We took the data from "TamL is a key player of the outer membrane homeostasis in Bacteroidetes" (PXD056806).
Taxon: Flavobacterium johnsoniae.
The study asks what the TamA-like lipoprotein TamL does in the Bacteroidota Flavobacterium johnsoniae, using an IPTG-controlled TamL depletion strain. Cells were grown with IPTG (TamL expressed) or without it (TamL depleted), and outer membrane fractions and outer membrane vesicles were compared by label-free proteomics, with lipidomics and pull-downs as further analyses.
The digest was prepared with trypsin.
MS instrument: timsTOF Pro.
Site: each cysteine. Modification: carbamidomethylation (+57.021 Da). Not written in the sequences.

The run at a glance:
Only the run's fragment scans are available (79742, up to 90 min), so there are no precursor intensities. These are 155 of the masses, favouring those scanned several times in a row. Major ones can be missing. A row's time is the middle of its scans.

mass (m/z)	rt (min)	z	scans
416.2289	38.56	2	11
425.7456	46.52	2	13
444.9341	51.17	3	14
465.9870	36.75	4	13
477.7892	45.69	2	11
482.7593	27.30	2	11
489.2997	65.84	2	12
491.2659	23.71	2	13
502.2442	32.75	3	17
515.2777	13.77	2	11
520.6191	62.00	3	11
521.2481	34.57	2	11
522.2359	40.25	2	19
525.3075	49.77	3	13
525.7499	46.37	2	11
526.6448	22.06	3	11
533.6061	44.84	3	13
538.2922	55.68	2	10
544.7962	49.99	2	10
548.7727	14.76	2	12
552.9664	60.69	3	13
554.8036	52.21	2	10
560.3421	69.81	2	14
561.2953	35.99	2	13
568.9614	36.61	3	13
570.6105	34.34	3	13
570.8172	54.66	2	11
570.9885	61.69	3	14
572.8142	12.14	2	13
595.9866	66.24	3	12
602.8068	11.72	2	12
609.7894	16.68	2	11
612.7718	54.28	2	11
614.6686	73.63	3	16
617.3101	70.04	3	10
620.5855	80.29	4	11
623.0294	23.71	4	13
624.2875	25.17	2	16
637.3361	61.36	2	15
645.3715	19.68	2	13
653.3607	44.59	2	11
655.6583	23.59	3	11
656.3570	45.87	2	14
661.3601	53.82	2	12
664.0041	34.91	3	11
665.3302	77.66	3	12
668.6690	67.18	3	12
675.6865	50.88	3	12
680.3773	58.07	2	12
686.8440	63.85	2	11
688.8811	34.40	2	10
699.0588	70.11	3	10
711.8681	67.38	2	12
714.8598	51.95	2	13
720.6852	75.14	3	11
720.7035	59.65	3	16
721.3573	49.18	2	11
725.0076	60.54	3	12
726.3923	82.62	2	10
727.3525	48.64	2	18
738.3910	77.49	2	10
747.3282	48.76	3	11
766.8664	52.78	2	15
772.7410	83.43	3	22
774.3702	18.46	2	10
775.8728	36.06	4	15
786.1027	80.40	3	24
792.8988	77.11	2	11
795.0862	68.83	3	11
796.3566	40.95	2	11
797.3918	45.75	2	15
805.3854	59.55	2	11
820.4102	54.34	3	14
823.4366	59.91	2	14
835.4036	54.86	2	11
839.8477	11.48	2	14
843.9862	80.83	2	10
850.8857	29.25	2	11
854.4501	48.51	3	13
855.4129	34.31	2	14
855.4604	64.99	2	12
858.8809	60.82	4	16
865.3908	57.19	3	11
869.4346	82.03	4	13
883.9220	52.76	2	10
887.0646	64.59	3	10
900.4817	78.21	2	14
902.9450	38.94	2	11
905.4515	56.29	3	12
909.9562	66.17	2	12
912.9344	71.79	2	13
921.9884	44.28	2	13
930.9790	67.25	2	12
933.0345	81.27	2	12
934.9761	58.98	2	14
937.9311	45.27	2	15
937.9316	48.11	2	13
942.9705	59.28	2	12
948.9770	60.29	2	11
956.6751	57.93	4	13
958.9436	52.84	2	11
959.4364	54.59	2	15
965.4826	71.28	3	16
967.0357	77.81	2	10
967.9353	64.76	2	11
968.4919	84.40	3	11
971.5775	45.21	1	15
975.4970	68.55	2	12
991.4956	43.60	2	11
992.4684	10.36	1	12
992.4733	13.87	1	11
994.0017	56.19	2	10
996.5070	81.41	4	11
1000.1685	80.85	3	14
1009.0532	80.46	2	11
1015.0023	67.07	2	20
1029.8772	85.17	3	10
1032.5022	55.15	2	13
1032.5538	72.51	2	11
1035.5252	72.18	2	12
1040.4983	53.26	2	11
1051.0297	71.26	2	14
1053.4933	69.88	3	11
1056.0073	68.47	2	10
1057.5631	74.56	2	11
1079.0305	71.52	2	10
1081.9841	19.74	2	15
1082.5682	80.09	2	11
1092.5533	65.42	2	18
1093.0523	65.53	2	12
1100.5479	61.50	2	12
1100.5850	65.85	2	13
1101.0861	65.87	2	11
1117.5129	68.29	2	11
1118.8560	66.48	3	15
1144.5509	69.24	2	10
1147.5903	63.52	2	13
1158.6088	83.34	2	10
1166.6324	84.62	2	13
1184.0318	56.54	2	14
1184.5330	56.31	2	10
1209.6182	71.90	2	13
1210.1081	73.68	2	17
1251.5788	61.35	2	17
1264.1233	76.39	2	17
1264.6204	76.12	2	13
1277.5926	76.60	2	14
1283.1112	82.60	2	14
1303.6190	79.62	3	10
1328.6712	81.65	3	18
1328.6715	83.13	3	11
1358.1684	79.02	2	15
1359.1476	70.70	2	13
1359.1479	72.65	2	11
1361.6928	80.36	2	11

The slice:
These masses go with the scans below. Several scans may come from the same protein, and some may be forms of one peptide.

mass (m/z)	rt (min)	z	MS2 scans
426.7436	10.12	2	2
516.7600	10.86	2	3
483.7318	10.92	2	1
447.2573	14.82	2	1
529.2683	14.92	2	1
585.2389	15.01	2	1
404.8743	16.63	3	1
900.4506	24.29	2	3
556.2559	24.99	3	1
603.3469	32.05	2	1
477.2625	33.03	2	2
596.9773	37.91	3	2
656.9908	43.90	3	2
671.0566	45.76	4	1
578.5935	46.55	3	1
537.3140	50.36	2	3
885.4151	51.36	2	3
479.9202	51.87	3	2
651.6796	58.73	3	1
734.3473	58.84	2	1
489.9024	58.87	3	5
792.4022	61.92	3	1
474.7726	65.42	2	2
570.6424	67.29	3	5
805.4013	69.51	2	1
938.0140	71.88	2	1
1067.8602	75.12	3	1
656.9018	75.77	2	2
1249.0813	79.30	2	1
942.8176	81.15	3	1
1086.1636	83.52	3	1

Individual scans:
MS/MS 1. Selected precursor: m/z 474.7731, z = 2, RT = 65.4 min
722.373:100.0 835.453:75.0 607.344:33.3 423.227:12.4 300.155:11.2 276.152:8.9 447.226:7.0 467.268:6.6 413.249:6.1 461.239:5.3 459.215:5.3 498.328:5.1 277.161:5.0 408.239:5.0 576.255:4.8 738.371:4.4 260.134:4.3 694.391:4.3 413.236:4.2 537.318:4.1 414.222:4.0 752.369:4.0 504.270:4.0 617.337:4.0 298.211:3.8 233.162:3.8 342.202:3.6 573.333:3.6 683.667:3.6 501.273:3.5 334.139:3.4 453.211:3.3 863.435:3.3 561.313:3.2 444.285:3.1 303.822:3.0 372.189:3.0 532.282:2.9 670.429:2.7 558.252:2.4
Possible peptides:
- ILDALFEK (confidence 0.99)
From: Chromosome segregation protein (SAMN05444388_105335, A0A1M5PDV7)
Ion assignments: 276.152 = y2; 423.227 = y3; 607.344 = y5; 722.373 = y6; 835.453 = y7; 342.202 = b3; 413.236 = b4; 300.155 = internal LDA; 447.226 = internal DALF; 461.239 = internal ALFE

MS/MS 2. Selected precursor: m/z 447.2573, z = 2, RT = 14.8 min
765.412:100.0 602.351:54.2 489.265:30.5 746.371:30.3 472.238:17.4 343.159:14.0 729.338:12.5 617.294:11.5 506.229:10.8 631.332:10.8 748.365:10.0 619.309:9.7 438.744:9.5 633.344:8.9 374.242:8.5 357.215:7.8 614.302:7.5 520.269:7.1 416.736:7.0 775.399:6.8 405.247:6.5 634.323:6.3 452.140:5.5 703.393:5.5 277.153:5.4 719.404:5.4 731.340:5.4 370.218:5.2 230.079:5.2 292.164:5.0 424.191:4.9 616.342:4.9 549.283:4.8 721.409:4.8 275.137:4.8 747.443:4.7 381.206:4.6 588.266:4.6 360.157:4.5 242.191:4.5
Possible peptides:
- KYIDNIK (confidence 0.99)
From: TonB-linked outer membrane protein, SusC/RagA family (SAMN05444388_102529, A0A1M5JH18)
Ion assignments: 374.242 = y3; 489.265 = y4; 602.351 = y5; 765.412 = y6; 292.164 = b2; 405.247 = b3; 520.269 = b4; 634.323 = b5; 357.215 = y3-NH3; 472.238 = y4-NH3; 275.137 = b2-NH3; 617.294 = b5-NH3; 438.744 = precursor-NH3(2+); 277.153 = internal YI; 343.159 = internal IDN

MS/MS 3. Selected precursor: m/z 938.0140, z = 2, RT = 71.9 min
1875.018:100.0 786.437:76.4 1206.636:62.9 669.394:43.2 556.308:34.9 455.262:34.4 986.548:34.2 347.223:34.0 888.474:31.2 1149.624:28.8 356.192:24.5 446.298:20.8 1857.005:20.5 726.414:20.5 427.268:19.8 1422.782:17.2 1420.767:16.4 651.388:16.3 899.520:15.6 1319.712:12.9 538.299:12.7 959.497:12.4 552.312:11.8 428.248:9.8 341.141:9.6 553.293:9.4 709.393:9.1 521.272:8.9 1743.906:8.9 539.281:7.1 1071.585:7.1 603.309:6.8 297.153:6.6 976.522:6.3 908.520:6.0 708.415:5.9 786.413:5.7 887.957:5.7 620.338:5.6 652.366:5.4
Possible peptides:
- IQNVTLGYSLPQDVISK (confidence 0.98)
From: TonB-linked outer membrane protein, SusC/RagA family (SAMN05444388_102529, A0A1M5JH18)
Ion assignments: 347.223 = y3; 446.298 = y4; 786.437 = y7; 899.520 = y8; 986.548 = y9; 1149.624 = y10; 1206.636 = y11; 1319.712 = y12; 1420.767 = y13; 356.192 = b3; 455.262 = b4; 556.308 = b5; 669.394 = b6; 726.414 = b7; 976.522 = b9; 1743.906 = y16-H2O; 538.299 = b5-H2O; 539.281 = b5-NH3; 651.388 = b6-H2O; 652.366 = b6-NH3; 708.415 = b7-H2O; 709.393 = b7-NH3; 959.497 = b9-NH3; 1071.585 = b10-H2O; 427.268 = a4; 1875.018 = precursor; 428.248 = internal NVTL

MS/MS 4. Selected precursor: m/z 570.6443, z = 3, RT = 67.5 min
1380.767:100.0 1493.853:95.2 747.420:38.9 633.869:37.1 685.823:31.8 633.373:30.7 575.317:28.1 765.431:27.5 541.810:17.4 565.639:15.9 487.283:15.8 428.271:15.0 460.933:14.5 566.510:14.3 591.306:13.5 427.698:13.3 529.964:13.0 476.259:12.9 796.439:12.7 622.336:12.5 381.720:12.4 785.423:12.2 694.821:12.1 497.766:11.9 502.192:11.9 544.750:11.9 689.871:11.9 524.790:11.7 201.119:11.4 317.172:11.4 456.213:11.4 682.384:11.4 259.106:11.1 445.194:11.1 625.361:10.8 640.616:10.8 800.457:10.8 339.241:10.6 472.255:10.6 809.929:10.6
Possible peptides:
- TDLDAIKQHIEIWK (confidence 0.90)
From: Chromosome segregation protein (SAMN05444388_105335, A0A1M5PDV7)
Ion assignments: 575.317 = y4; 633.373 = y10(2+); 1380.767 = y11; 1493.853 = y12; 445.194 = b4

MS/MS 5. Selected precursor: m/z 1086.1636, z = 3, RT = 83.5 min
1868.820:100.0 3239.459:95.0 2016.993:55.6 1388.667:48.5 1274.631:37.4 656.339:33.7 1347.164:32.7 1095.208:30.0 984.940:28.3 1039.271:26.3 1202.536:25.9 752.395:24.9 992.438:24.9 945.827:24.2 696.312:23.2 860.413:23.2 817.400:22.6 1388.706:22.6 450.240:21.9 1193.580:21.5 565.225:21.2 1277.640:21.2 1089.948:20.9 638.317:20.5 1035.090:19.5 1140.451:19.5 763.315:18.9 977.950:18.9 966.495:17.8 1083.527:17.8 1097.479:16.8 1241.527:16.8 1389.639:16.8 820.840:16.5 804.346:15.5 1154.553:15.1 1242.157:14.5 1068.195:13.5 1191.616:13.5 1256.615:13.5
Possible peptides:
- DGFSASGGSGNTAMSPLSMINPNDIESMDILK (confidence 0.60)
- something else (confidence 0.40)
From: TonB-linked outer membrane protein, SusC/RagA family (SAMN05444388_102529, A0A1M5JH18), if the peptide is right
Ion assignments: 1274.631 = y11; 1388.667 = y12; 860.413 = y15(2+); 2016.993 = y18; 565.225 = b6; 1868.820 = b20; 817.400 = y7-H2O; 1256.615 = y11-H2O; 656.339 = internal PLSMIN

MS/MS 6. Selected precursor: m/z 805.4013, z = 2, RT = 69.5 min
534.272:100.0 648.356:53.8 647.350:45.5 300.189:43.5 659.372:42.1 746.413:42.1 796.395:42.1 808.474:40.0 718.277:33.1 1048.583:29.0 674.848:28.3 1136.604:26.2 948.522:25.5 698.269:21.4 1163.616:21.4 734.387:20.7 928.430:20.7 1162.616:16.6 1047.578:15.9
Possible peptides:
- FNWDTSLVISHYK (confidence 0.99)
From: TonB-linked outer membrane protein, SusC/RagA family (SAMN05444388_102529, A0A1M5JH18)
Ion assignments: 534.272 = y4; 647.350 = y5; 746.413 = y6; 1047.578 = y9; 1162.616 = y10; 674.848 = y11(2+); 796.395 = precursor-H2O(2+); 300.189 = internal SLV; 1163.616 = y10 isotope

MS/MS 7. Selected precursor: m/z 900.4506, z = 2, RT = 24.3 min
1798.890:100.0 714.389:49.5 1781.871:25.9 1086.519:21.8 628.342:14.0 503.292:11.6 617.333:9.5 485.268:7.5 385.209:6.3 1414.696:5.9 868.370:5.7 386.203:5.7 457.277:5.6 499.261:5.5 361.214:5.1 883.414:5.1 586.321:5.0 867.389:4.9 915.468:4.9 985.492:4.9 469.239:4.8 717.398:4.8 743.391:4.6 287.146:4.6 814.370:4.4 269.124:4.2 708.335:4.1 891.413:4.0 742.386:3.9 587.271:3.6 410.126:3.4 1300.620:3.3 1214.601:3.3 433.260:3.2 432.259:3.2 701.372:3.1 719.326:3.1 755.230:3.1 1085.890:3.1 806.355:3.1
Possible peptides:
- AAGVSVTNNSGQPGGAASVR (confidence 0.90)
From: TonB-linked outer membrane protein, SusC/RagA family (SAMN05444388_102529, A0A1M5JH18)
Ion assignments: 361.214 = y3; 432.259 = y4; 503.292 = y5; 617.333 = y7; 714.389 = y8; 1214.601 = y13; 1414.696 = y15; 386.203 = b5; 485.268 = b6; 586.321 = b7; 1086.519 = b12; 883.414 = b10-H2O; 457.277 = a6

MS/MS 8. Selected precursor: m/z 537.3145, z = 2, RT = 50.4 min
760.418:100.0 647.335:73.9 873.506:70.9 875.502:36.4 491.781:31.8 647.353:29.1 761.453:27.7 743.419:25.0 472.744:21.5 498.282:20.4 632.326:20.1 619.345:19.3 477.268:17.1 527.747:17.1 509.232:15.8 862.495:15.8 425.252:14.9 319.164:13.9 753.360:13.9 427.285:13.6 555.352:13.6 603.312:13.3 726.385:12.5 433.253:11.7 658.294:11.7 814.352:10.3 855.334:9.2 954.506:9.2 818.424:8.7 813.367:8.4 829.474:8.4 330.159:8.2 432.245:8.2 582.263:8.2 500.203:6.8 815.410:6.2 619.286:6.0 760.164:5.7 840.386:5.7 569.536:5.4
Possible peptides:
- TVLINTIDGK (confidence 0.50)
- TVLINTLDGK (confidence 0.50)
Mass alone cannot separate the I and L versions.
From: Outer membrane protein assembly factor BamB, contains PQQ-like beta-propeller repeat (SAMN05444388_103221, A0A1M5KWL2)
Ion assignments (first sequence): 319.164 = y3; 432.245 = y4; 647.335 = y6; 760.418 = y7; 873.506 = y8; 427.285 = b4

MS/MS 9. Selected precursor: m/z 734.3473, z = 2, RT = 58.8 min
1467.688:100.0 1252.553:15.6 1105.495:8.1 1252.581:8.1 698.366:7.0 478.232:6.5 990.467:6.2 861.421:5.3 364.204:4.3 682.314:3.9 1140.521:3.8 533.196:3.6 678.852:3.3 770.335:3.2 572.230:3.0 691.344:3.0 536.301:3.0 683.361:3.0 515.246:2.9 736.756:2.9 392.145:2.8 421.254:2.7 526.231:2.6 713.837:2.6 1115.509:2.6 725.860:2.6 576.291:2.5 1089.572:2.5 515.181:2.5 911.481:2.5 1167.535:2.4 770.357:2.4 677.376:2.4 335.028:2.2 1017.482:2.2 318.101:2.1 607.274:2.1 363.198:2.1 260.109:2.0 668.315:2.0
Possible peptides:
- SKFDEYYNVFR (confidence 0.99)
From: Chromosome segregation protein (SAMN05444388_105335, A0A1M5PDV7)
Ion assignments: 421.254 = y3; 698.366 = y5; 861.421 = y6; 990.467 = y7; 1105.495 = y8; 1252.553 = y9; 363.198 = b3; 478.232 = b4; 607.274 = b5; 770.335 = b6; 682.314 = y10-NH3(2+); 1467.688 = precursor; 392.145 = internal FDE

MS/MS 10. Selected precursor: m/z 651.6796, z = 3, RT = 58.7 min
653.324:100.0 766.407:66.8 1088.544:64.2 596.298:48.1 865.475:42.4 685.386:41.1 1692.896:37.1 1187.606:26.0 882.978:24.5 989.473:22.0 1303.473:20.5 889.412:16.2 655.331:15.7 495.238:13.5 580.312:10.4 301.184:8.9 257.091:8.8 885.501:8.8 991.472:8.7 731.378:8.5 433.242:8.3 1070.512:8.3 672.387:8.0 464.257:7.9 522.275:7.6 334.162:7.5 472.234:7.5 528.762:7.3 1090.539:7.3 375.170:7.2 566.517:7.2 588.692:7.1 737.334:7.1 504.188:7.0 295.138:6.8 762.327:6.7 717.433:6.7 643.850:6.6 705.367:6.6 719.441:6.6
Possible peptides:
- STSEDLKEVVVIGYGTQK (confidence 0.90)
From: TonB-linked outer membrane protein, SusC/RagA family (SAMN05444388_102529, A0A1M5JH18)
Ion assignments: 433.242 = y4; 596.298 = y5; 653.324 = y6; 766.407 = y7; 865.475 = y8; 717.433 = y13(2+); 882.978 = y16(2+); 989.473 = b9; 495.238 = b9(2+); 1088.544 = b10; 1187.606 = b11

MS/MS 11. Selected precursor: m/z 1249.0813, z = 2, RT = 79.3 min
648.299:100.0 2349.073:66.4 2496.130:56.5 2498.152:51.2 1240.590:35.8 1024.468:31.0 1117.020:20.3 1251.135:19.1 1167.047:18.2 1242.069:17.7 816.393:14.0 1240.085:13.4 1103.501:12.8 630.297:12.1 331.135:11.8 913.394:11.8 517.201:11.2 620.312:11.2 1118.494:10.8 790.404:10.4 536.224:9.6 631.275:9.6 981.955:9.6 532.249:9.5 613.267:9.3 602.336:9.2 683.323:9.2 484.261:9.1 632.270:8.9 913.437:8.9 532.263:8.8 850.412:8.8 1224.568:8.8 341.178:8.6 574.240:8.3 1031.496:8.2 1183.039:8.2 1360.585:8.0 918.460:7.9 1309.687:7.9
Possible peptides: none found

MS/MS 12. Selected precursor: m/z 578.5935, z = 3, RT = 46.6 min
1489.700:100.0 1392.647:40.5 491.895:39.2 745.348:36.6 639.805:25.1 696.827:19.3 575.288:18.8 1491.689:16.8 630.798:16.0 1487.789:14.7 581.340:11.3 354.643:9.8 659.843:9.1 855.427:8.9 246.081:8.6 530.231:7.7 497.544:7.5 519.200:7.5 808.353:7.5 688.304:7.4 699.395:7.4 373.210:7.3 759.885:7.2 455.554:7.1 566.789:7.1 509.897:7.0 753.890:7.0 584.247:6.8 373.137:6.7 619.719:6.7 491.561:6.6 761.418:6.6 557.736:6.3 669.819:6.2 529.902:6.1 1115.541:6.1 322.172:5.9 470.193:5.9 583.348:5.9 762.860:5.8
Possible peptides:
- EDPNEEFEYHSPLK (confidence 0.90)
From: Chromosome segregation protein (SAMN05444388_105335, A0A1M5PDV7)
Ion assignments: 581.340 = y5; 575.288 = y9(2+); 639.805 = y10(2+); 1392.647 = y11; 696.827 = y11(2+); 1489.700 = y12; 745.348 = y12(2+); 630.798 = y10-H2O(2+); 373.137 = internal NEE; 470.193 = internal PNEE

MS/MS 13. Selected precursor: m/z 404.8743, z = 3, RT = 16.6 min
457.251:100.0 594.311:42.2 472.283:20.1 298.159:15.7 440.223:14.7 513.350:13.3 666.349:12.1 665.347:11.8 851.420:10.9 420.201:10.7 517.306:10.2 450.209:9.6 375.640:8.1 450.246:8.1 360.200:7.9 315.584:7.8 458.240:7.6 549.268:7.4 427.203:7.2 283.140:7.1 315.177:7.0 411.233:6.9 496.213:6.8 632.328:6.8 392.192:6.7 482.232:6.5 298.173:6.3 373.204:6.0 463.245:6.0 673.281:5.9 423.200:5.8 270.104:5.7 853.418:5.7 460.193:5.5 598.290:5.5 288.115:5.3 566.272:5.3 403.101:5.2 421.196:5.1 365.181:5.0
Possible peptides:
- FLTGEAHPNAR (confidence 0.99)
From: Protein tas (Fjoh_0830, A5FLP8)
Ion assignments: 360.200 = y3; 457.251 = y4; 594.311 = y5; 665.347 = y6; 853.418 = b8; 440.223 = y4-NH3; 283.140 = internal PNA; 420.201 = internal AHPN

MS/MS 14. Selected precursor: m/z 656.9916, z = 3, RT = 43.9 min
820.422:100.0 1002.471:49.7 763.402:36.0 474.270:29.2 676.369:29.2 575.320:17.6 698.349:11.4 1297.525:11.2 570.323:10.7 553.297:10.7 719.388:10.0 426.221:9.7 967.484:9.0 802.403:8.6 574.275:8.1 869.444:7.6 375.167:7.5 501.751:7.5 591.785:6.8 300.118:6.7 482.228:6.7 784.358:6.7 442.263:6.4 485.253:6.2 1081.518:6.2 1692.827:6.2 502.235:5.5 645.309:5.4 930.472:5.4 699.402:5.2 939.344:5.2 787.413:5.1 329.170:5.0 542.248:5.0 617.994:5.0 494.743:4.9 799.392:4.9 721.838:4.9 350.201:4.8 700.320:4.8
Possible peptides:
- AKELQESTDFGSTTPVMK (confidence 0.90)
From: Chromosome segregation protein (SAMN05444388_105335, A0A1M5PDV7)
Ion assignments: 474.270 = y4; 575.320 = y5; 676.369 = y6; 763.402 = y7; 820.422 = y8; 967.484 = y9; 700.320 = y13(2+); 442.263 = b4; 570.323 = b5; 1002.471 = b9; 802.403 = y8-H2O; 553.297 = b5-NH3; 869.444 = b8-H2O

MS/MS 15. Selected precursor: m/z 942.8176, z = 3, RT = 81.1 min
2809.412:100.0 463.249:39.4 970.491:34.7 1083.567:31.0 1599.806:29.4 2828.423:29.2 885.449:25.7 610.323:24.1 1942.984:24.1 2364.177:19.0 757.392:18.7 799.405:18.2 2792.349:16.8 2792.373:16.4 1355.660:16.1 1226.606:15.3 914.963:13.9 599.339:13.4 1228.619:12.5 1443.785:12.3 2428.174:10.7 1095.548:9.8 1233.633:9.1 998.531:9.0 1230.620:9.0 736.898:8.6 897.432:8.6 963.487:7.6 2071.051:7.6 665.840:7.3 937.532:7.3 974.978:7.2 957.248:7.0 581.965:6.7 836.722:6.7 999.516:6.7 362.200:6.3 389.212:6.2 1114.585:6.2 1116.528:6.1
Possible peptides:
- KIEEVQNEIFQLENNIQFFTNTK (confidence 0.99)
From: Chromosome segregation protein (SAMN05444388_105335, A0A1M5PDV7)
Ion assignments: 362.200 = y3; 463.249 = y4; 610.323 = y5; 757.392 = y6; 885.449 = y7; 998.531 = y8; 1226.606 = y10; 1355.660 = y11; 1228.619 = y20(2+); 599.339 = b5; 970.491 = b8; 1083.567 = b9; 1230.620 = b10; 914.963 = b15(2+); 2364.177 = b19; 1095.548 = y9-NH3

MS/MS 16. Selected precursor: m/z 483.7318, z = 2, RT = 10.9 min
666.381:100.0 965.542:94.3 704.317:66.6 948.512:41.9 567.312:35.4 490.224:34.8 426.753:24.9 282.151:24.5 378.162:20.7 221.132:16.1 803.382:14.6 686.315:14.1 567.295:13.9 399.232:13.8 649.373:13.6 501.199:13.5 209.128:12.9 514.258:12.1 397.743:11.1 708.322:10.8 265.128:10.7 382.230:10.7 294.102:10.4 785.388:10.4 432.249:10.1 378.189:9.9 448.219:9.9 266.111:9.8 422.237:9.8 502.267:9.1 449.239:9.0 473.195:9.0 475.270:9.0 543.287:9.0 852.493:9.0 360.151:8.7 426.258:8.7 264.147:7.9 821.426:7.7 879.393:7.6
Possible peptides:
- YVDVNGDGK (confidence 0.99)
From: TonB-linked outer membrane protein, SusC/RagA family (SAMN05444388_102529, A0A1M5JH18)
Ion assignments: 490.224 = y5; 704.317 = y7; 803.382 = y8; 378.162 = b3; 473.195 = y5-NH3; 686.315 = y7-H2O; 785.388 = y8-H2O; 360.151 = b3-H2O

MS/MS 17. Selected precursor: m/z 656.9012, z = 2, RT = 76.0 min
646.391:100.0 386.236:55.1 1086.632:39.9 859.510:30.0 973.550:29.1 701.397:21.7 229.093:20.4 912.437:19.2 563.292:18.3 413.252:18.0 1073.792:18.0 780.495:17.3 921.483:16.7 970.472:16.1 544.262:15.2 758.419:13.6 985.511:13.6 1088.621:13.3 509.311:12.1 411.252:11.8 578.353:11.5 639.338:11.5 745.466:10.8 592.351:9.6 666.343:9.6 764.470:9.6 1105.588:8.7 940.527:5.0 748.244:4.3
Possible peptides:
- LILNNVLFPAAK (confidence 0.99)
From: Asparagine synthetase B (BKM63_01550, A0A1J7CQX4)
Ion assignments: 386.236 = y4; 646.391 = y6; 745.466 = y7; 859.510 = y8; 973.550 = y9; 1086.632 = y10; 780.495 = b7; 229.093 = internal NN

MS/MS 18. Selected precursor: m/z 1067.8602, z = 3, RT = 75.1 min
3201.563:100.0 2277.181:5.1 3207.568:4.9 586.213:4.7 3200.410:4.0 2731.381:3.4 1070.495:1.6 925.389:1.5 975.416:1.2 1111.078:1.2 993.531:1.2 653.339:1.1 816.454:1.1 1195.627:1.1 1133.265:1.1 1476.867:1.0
Possible peptides:
- YSGYDPEIGSFNQNVLLSGIDNGRYPVAR (confidence 0.60)
- something else (confidence 0.40)
From: TonB-linked outer membrane protein, SusC/RagA family (SAMN05444388_102529, A0A1M5JH18), if the peptide is right
Ion assignments: 993.531 = y18(2+); 2277.181 = y21; 1195.627 = y22(2+); 2731.381 = y25; 586.213 = b5; 925.389 = b8; 3201.563 = precursor

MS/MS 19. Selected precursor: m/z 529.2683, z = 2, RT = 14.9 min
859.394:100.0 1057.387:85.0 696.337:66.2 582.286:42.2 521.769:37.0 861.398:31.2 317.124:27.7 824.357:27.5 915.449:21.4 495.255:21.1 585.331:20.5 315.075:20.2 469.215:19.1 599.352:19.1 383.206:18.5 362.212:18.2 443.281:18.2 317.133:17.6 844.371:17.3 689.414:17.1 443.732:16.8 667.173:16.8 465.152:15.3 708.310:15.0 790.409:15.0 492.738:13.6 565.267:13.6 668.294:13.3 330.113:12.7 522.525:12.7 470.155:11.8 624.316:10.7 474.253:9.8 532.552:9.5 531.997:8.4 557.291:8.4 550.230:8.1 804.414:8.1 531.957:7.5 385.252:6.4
Possible peptides:
- VVYNSANYK (confidence 0.99)
From: Outer membrane protein assembly factor BamB, contains PQQ-like beta-propeller repeat (SAMN05444388_103221, A0A1M5KWL2)
Ion assignments: 495.255 = y4; 582.286 = y5; 696.337 = y6; 859.394 = y7; 362.212 = b3; 565.267 = y5-NH3

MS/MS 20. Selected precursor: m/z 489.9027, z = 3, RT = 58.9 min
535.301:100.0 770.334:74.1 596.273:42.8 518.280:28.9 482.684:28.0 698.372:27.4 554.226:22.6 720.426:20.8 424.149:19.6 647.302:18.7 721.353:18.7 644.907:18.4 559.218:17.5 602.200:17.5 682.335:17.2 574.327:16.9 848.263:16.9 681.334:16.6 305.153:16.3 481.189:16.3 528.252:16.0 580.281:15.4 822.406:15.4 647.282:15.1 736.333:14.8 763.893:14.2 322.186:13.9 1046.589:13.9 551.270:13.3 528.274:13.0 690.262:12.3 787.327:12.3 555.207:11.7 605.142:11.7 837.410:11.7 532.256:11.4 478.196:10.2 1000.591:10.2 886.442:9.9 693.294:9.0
Possible peptides:
- SKFDEYYNVFR (confidence 0.90)
From: Chromosome segregation protein (SAMN05444388_105335, A0A1M5PDV7)
Ion assignments: 322.186 = y2; 535.301 = y4; 698.372 = y5; 770.334 = b6; 647.302 = b10(2+); 518.280 = y4-NH3; 681.334 = y5-NH3; 555.207 = internal FDEY

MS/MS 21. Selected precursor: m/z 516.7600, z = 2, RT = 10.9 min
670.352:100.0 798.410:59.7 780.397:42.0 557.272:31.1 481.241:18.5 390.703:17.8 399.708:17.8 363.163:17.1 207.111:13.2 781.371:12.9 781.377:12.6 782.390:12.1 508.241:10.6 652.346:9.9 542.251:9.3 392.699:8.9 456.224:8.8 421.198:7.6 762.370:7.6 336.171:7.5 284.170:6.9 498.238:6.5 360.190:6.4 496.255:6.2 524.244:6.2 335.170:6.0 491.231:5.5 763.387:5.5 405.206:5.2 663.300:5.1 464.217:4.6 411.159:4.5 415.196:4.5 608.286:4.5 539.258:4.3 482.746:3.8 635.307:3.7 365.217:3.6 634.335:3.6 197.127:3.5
Possible peptides:
- AYQLTGDHK (confidence 0.99)
From: Chromosome segregation protein (SAMN05444388_105335, A0A1M5PDV7)
Ion assignments: 284.170 = y2; 456.224 = y4; 557.272 = y5; 670.352 = y6; 798.410 = y7; 399.708 = y7(2+); 481.241 = y8(2+); 363.163 = b3; 539.258 = y5-H2O; 652.346 = y6-H2O; 780.397 = y7-H2O; 781.377 = y7-NH3; 390.703 = y7-H2O(2+); 207.111 = a2; 335.170 = a3; 508.241 = precursor-NH3(2+); 411.159 = internal TGDH

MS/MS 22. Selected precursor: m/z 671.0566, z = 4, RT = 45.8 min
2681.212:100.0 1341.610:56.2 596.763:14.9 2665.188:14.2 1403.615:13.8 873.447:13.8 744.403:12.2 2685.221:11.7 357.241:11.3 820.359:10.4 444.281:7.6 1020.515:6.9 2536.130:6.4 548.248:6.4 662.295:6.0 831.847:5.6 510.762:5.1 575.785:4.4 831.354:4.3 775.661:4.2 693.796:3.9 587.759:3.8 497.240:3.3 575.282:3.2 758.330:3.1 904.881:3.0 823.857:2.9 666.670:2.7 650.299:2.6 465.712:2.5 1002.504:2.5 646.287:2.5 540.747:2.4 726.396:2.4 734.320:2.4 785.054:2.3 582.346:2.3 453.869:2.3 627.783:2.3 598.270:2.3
Possible peptides:
- RDEFNASKEDPNEEFEYHSPLK (confidence 0.99)
From: Chromosome segregation protein (SAMN05444388_105335, A0A1M5PDV7)
Ion assignments: 444.281 = y4; 744.403 = y6; 873.447 = y7; 1020.515 = y8; 510.762 = y8(2+); 575.282 = y9(2+); 497.240 = y12(3+); 650.299 = y16(3+); 548.248 = b4; 662.295 = b5; 820.359 = b7; 596.763 = b10(2+); 1403.615 = b12; 831.354 = b14(2+); 904.881 = b15(2+); 775.661 = b19(3+); 726.396 = y6-H2O; 1002.504 = y8-H2O; 587.759 = b10-H2O(2+); 693.796 = b12-NH3(2+); 2681.212 = precursor; 575.785 = y9(2+) isotope

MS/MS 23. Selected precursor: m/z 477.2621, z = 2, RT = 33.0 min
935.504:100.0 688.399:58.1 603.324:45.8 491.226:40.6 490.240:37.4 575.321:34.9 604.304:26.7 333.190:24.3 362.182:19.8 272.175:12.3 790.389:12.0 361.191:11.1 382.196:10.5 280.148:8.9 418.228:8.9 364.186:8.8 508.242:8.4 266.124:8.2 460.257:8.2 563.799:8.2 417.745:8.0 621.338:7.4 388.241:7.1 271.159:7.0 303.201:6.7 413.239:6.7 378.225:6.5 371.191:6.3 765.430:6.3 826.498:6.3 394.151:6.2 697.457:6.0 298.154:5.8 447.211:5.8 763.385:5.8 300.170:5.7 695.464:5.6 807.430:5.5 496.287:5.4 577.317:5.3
Possible peptides:
- QHIEIWK (confidence 0.99)
From: Chromosome segregation protein (SAMN05444388_105335, A0A1M5PDV7)
Ion assignments: 333.190 = y2; 575.321 = y4; 688.399 = y5; 413.239 = y6(2+); 266.124 = b2; 508.242 = b4; 621.338 = b5; 807.430 = b6; 361.191 = b3-H2O; 362.182 = b3-NH3; 490.240 = b4-H2O; 491.226 = b4-NH3; 603.324 = b5-H2O; 604.304 = b5-NH3; 790.389 = b6-NH3; 272.175 = internal IW-CO; 300.170 = internal IW

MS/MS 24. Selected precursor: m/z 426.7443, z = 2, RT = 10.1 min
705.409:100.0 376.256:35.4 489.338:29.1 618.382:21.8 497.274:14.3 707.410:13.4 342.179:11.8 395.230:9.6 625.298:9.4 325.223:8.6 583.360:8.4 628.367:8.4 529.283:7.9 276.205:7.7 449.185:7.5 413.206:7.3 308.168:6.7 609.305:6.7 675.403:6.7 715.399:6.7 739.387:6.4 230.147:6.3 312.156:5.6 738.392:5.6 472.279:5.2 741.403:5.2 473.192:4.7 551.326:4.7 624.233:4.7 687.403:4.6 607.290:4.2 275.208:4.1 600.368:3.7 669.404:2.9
Possible peptides:
- FSELTKK (confidence 0.99)
From: Chromosome segregation protein (SAMN05444388_105335, A0A1M5PDV7)
Ion assignments: 275.208 = y2; 376.256 = y3; 489.338 = y4; 618.382 = y5; 705.409 = y6; 600.368 = y5-H2O; 687.403 = y6-H2O; 472.279 = internal ELTK

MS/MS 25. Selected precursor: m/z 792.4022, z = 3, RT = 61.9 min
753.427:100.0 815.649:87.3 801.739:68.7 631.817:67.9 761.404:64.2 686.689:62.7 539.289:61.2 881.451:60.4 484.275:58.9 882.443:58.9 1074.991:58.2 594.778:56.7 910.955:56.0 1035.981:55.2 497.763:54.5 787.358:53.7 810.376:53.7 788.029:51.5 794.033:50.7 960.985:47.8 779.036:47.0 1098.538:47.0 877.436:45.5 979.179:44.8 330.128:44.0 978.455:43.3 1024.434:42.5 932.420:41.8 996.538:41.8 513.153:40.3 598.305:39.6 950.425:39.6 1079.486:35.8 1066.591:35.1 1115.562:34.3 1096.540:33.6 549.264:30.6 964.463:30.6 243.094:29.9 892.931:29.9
Possible peptides:
- TNSIHTINLADVDNNTITQYK (confidence 0.90)
From: TonB-linked outer membrane protein, SusC/RagA family (SAMN05444388_102529, A0A1M5JH18)
Ion assignments: 539.289 = y4; 753.427 = y6; 1096.540 = y9; 598.305 = y10(2+); 881.451 = b8; 497.763 = b9(2+); 964.463 = y8-NH3; 1079.486 = y9-NH3; 631.817 = b12-NH3(2+); 960.985 = b18-NH3(2+)

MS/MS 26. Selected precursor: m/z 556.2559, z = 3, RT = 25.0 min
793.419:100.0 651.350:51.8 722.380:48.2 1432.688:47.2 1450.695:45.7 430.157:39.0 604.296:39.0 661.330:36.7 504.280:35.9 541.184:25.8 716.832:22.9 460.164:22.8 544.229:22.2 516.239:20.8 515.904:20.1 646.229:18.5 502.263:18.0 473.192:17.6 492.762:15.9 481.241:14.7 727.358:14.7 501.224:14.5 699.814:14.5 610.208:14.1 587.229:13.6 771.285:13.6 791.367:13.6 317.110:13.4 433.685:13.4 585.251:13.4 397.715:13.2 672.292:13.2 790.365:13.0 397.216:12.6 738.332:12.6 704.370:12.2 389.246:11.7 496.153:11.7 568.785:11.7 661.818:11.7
Possible peptides:
- SEENADEVAAFDNKK (confidence 0.99)
From: Chromosome segregation protein (SAMN05444388_105335, A0A1M5PDV7)
Ion assignments: 389.246 = y3; 504.280 = y4; 651.350 = y5; 722.380 = y6; 793.419 = y7; 397.216 = y7(2+); 568.785 = y10(2+); 604.296 = y11(2+); 661.330 = y12(2+); 1450.695 = y13; 790.365 = y14(2+); 460.164 = b4; 646.229 = b6; 704.370 = y6-H2O; 502.263 = y9-H2O(2+); 1432.688 = y13-H2O; 716.832 = y13-H2O(2+); 430.157 = internal ENAD

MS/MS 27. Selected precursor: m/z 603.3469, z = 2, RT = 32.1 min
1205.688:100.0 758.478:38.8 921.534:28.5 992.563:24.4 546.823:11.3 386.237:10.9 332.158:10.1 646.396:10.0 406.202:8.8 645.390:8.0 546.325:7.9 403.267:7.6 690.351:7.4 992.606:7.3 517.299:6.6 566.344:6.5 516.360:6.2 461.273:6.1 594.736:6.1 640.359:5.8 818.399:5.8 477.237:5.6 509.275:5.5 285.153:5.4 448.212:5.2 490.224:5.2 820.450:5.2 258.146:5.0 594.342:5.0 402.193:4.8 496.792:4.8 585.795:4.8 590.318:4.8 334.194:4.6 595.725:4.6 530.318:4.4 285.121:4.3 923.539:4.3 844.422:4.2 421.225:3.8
Possible peptides:
- GGVAYIEIQKK (confidence 0.99)
From: Hypothetical lipoprotein (Fjoh_2679, A5FGG2)
Ion assignments: 403.267 = y3; 516.360 = y4; 645.390 = y5; 758.478 = y6; 921.534 = y7; 461.273 = y7(2+); 992.563 = y8; 496.792 = y8(2+); 546.325 = y9(2+); 285.153 = b4; 448.212 = b5; 690.351 = b7; 386.237 = y3-NH3; 594.342 = precursor-H2O(2+); 1205.688 = precursor; 477.237 = internal AYIE

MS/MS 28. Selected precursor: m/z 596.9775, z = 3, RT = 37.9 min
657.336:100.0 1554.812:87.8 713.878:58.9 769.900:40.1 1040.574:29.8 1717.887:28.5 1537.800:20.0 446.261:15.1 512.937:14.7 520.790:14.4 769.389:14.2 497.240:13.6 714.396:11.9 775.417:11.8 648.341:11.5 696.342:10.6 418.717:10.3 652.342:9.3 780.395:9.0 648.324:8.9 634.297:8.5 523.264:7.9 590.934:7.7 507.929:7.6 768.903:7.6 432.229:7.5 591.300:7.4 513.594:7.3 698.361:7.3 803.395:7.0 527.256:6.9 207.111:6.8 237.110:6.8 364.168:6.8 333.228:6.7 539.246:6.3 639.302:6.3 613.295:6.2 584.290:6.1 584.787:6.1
Possible peptides:
- AYQLTGDHKTDLDAIK (confidence 0.90)
From: Chromosome segregation protein (SAMN05444388_105335, A0A1M5PDV7)
Ion assignments: 446.261 = y4; 775.417 = y7; 1040.574 = y9; 520.790 = y9(2+); 657.336 = y12(2+); 713.878 = y13(2+); 1554.812 = y14; 1717.887 = y15; 648.341 = y12-H2O(2+); 1537.800 = y14-NH3; 768.903 = y14-H2O(2+); 769.389 = y14-NH3(2+); 207.111 = a2; 591.300 = precursor-NH3(3+)

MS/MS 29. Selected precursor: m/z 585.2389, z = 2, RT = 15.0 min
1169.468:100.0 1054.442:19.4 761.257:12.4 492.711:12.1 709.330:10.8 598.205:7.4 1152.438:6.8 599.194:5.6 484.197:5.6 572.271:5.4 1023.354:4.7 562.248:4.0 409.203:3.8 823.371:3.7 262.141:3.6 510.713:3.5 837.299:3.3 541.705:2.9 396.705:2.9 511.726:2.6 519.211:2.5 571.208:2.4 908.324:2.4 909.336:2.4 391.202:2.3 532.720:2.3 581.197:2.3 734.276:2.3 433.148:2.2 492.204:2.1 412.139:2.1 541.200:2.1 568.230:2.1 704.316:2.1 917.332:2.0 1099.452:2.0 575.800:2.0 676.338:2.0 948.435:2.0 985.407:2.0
Possible peptides:
- DACNHYFDK (confidence 0.99)
From: Chromosome segregation protein (SAMN05444388_105335, A0A1M5PDV7)
Ion assignments: 262.141 = y2; 409.203 = y3; 572.271 = y4; 709.330 = y5; 823.371 = y6; 492.204 = y7(2+); 1054.442 = y8; 598.205 = b5; 761.257 = b6; 908.324 = b7; 1023.354 = b8; 391.202 = y3-H2O; 519.211 = y8-NH3(2+); 1169.468 = precursor; 412.139 = internal CNH

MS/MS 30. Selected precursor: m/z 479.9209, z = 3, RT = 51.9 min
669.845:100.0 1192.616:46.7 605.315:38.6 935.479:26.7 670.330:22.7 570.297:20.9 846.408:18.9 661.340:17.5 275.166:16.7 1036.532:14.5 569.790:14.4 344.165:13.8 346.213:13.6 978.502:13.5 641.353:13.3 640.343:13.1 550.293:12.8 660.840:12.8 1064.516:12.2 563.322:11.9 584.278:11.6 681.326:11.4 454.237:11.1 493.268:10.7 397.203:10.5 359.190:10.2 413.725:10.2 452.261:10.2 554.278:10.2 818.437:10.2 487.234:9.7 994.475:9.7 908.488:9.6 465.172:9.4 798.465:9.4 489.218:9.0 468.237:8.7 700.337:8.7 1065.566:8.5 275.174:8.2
Possible peptides:
- VEALRNDFFAAGK (confidence 0.99)
From: Chromosome segregation protein (SAMN05444388_105335, A0A1M5PDV7)
Ion assignments: 275.174 = y3; 346.213 = y4; 493.268 = y5; 640.343 = y6; 605.315 = y11(2+); 669.845 = y12(2+); 1192.616 = y11-NH3; 660.840 = y12-H2O(2+); 661.340 = y12-NH3(2+)

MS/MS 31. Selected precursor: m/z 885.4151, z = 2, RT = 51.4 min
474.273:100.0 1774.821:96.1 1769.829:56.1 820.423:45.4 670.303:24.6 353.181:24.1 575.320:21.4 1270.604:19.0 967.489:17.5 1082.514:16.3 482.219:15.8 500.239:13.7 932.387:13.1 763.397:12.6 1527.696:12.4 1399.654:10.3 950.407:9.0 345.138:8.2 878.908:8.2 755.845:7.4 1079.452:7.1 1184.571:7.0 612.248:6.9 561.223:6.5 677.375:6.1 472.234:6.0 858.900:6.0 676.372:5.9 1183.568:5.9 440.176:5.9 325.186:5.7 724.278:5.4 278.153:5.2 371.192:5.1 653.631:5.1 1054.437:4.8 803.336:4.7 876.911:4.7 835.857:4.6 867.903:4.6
Relative to scan 14, the neutral mass is about 199.14 Da lighter. The peaks in common include scan 14's y4, y5, y6, y7, y8 and y9. Moved by the same mass: that scan's b5 to 371.192 (b3 here), b9 to 803.336 (b7 here).
Possible peptides:
- ELQESTDFGSTTPVMK (confidence 0.99)
From: Chromosome segregation protein (SAMN05444388_105335, A0A1M5PDV7)
Ion assignments: 278.153 = y2; 474.273 = y4; 575.320 = y5; 676.372 = y6; 763.397 = y7; 820.423 = y8; 967.489 = y9; 1082.514 = y10; 1183.568 = y11; 1270.604 = y12; 1399.654 = y13; 1527.696 = y14; 371.192 = b3; 500.239 = b4; 803.336 = b7; 950.407 = b8; 755.845 = y14-NH3(2+); 353.181 = b3-H2O; 482.219 = b4-H2O; 670.303 = b6-H2O; 932.387 = b8-H2O; 876.911 = precursor-NH3(2+); 1769.829 = precursor; 345.138 = internal QES; 1184.571 = y11 isotope

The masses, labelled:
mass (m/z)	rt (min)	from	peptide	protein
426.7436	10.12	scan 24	FSELTKK	Chromosome segregation protein (A0A1M5PDV7)
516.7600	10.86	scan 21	AYQLTGDHK	Chromosome segregation protein (A0A1M5PDV7)
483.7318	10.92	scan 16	YVDVNGDGK	TonB-linked outer membrane protein, SusC/RagA family (A0A1M5JH18)
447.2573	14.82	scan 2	KYIDNIK	TonB-linked outer membrane protein, SusC/RagA family (A0A1M5JH18)
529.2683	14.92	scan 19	VVYNSANYK	Outer membrane protein assembly factor BamB, contains PQQ-like beta-propeller repeat (A0A1M5KWL2)
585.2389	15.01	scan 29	DACNHYFDK	Chromosome segregation protein (A0A1M5PDV7)
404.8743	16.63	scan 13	FLTGEAHPNAR	Protein tas (A5FLP8)
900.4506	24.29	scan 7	AAGVSVTNNSGQPGGAASVR	TonB-linked outer membrane protein, SusC/RagA family (A0A1M5JH18)
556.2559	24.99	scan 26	SEENADEVAAFDNKK	Chromosome segregation protein (A0A1M5PDV7)
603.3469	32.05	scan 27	GGVAYIEIQKK	Hypothetical lipoprotein (A5FGG2)
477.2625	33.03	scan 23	QHIEIWK	Chromosome segregation protein (A0A1M5PDV7)
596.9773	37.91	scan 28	AYQLTGDHKTDLDAIK	Chromosome segregation protein (A0A1M5PDV7)
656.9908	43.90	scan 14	AKELQESTDFGSTTPVMK	Chromosome segregation protein (A0A1M5PDV7)
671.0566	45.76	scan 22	RDEFNASKEDPNEEFEYHSPLK	Chromosome segregation protein (A0A1M5PDV7)
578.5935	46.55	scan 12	EDPNEEFEYHSPLK	Chromosome segregation protein (A0A1M5PDV7)
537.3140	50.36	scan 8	TVLINTIDGK (I or L uncertain)	Outer membrane protein assembly factor BamB, contains PQQ-like beta-propeller repeat (A0A1M5KWL2)
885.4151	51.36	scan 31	ELQESTDFGSTTPVMK	Chromosome segregation protein (A0A1M5PDV7)
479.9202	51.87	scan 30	VEALRNDFFAAGK	Chromosome segregation protein (A0A1M5PDV7)
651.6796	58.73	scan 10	STSEDLKEVVVIGYGTQK	TonB-linked outer membrane protein, SusC/RagA family (A0A1M5JH18)
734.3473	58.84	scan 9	SKFDEYYNVFR	Chromosome segregation protein (A0A1M5PDV7)
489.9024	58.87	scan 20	SKFDEYYNVFR	Chromosome segregation protein (A0A1M5PDV7)
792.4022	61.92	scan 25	TNSIHTINLADVDNNTITQYK	TonB-linked outer membrane protein, SusC/RagA family (A0A1M5JH18)
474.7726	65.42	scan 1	ILDALFEK	Chromosome segregation protein (A0A1M5PDV7)
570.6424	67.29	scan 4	TDLDAIKQHIEIWK	Chromosome segregation protein (A0A1M5PDV7)
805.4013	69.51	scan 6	FNWDTSLVISHYK	TonB-linked outer membrane protein, SusC/RagA family (A0A1M5JH18)
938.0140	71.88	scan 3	IQNVTLGYSLPQDVISK	TonB-linked outer membrane protein, SusC/RagA family (A0A1M5JH18)
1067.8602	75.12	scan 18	YSGYDPEIGSFNQNVLLSGIDNGRYPVAR (uncertain)	TonB-linked outer membrane protein, SusC/RagA family (A0A1M5JH18), if the peptide is right
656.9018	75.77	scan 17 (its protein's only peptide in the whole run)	LILNNVLFPAAK	Asparagine synthetase B (A0A1J7CQX4) (rests on one peptide)
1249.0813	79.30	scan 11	unknown	-
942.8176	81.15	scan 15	KIEEVQNEIFQLENNIQFFTNTK	Chromosome segregation protein (A0A1M5PDV7)
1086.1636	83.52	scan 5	DGFSASGGSGNTAMSPLSMINPNDIESMDILK (uncertain)	TonB-linked outer membrane protein, SusC/RagA family (A0A1M5JH18), if the peptide is right

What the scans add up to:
- Scans 1, 4, 9, 12, 14, 15, 20, 21, 22, 23, 24, 26, 28, 29, 30 and 31: 15 peptides of Chromosome segregation protein (SAMN05444388_105335, A0A1M5PDV7). These scans cover residues 134-166, 314-320, 371-383, 432-449, 475-483, 489-503, 511-533, 552-559 and 598-620 of its 659 residues.
- Scans 2, 3, 6, 7, 10, 16 and 25: 7 peptides of TonB-linked outer membrane protein, SusC/RagA family (SAMN05444388_102529, A0A1M5JH18). These scans cover residues 103-120, 152-171, 563-583, 648-654, 781-793, 871-879 and 984-1000 of its 1059 residues. Scans 5 and 18 may belong here too.
- Scans 8 and 19: 2 peptides of Outer membrane protein assembly factor BamB, contains PQQ-like beta-propeller repeat (SAMN05444388_103221, A0A1M5KWL2). These scans cover residues 109-127 of its 630 residues.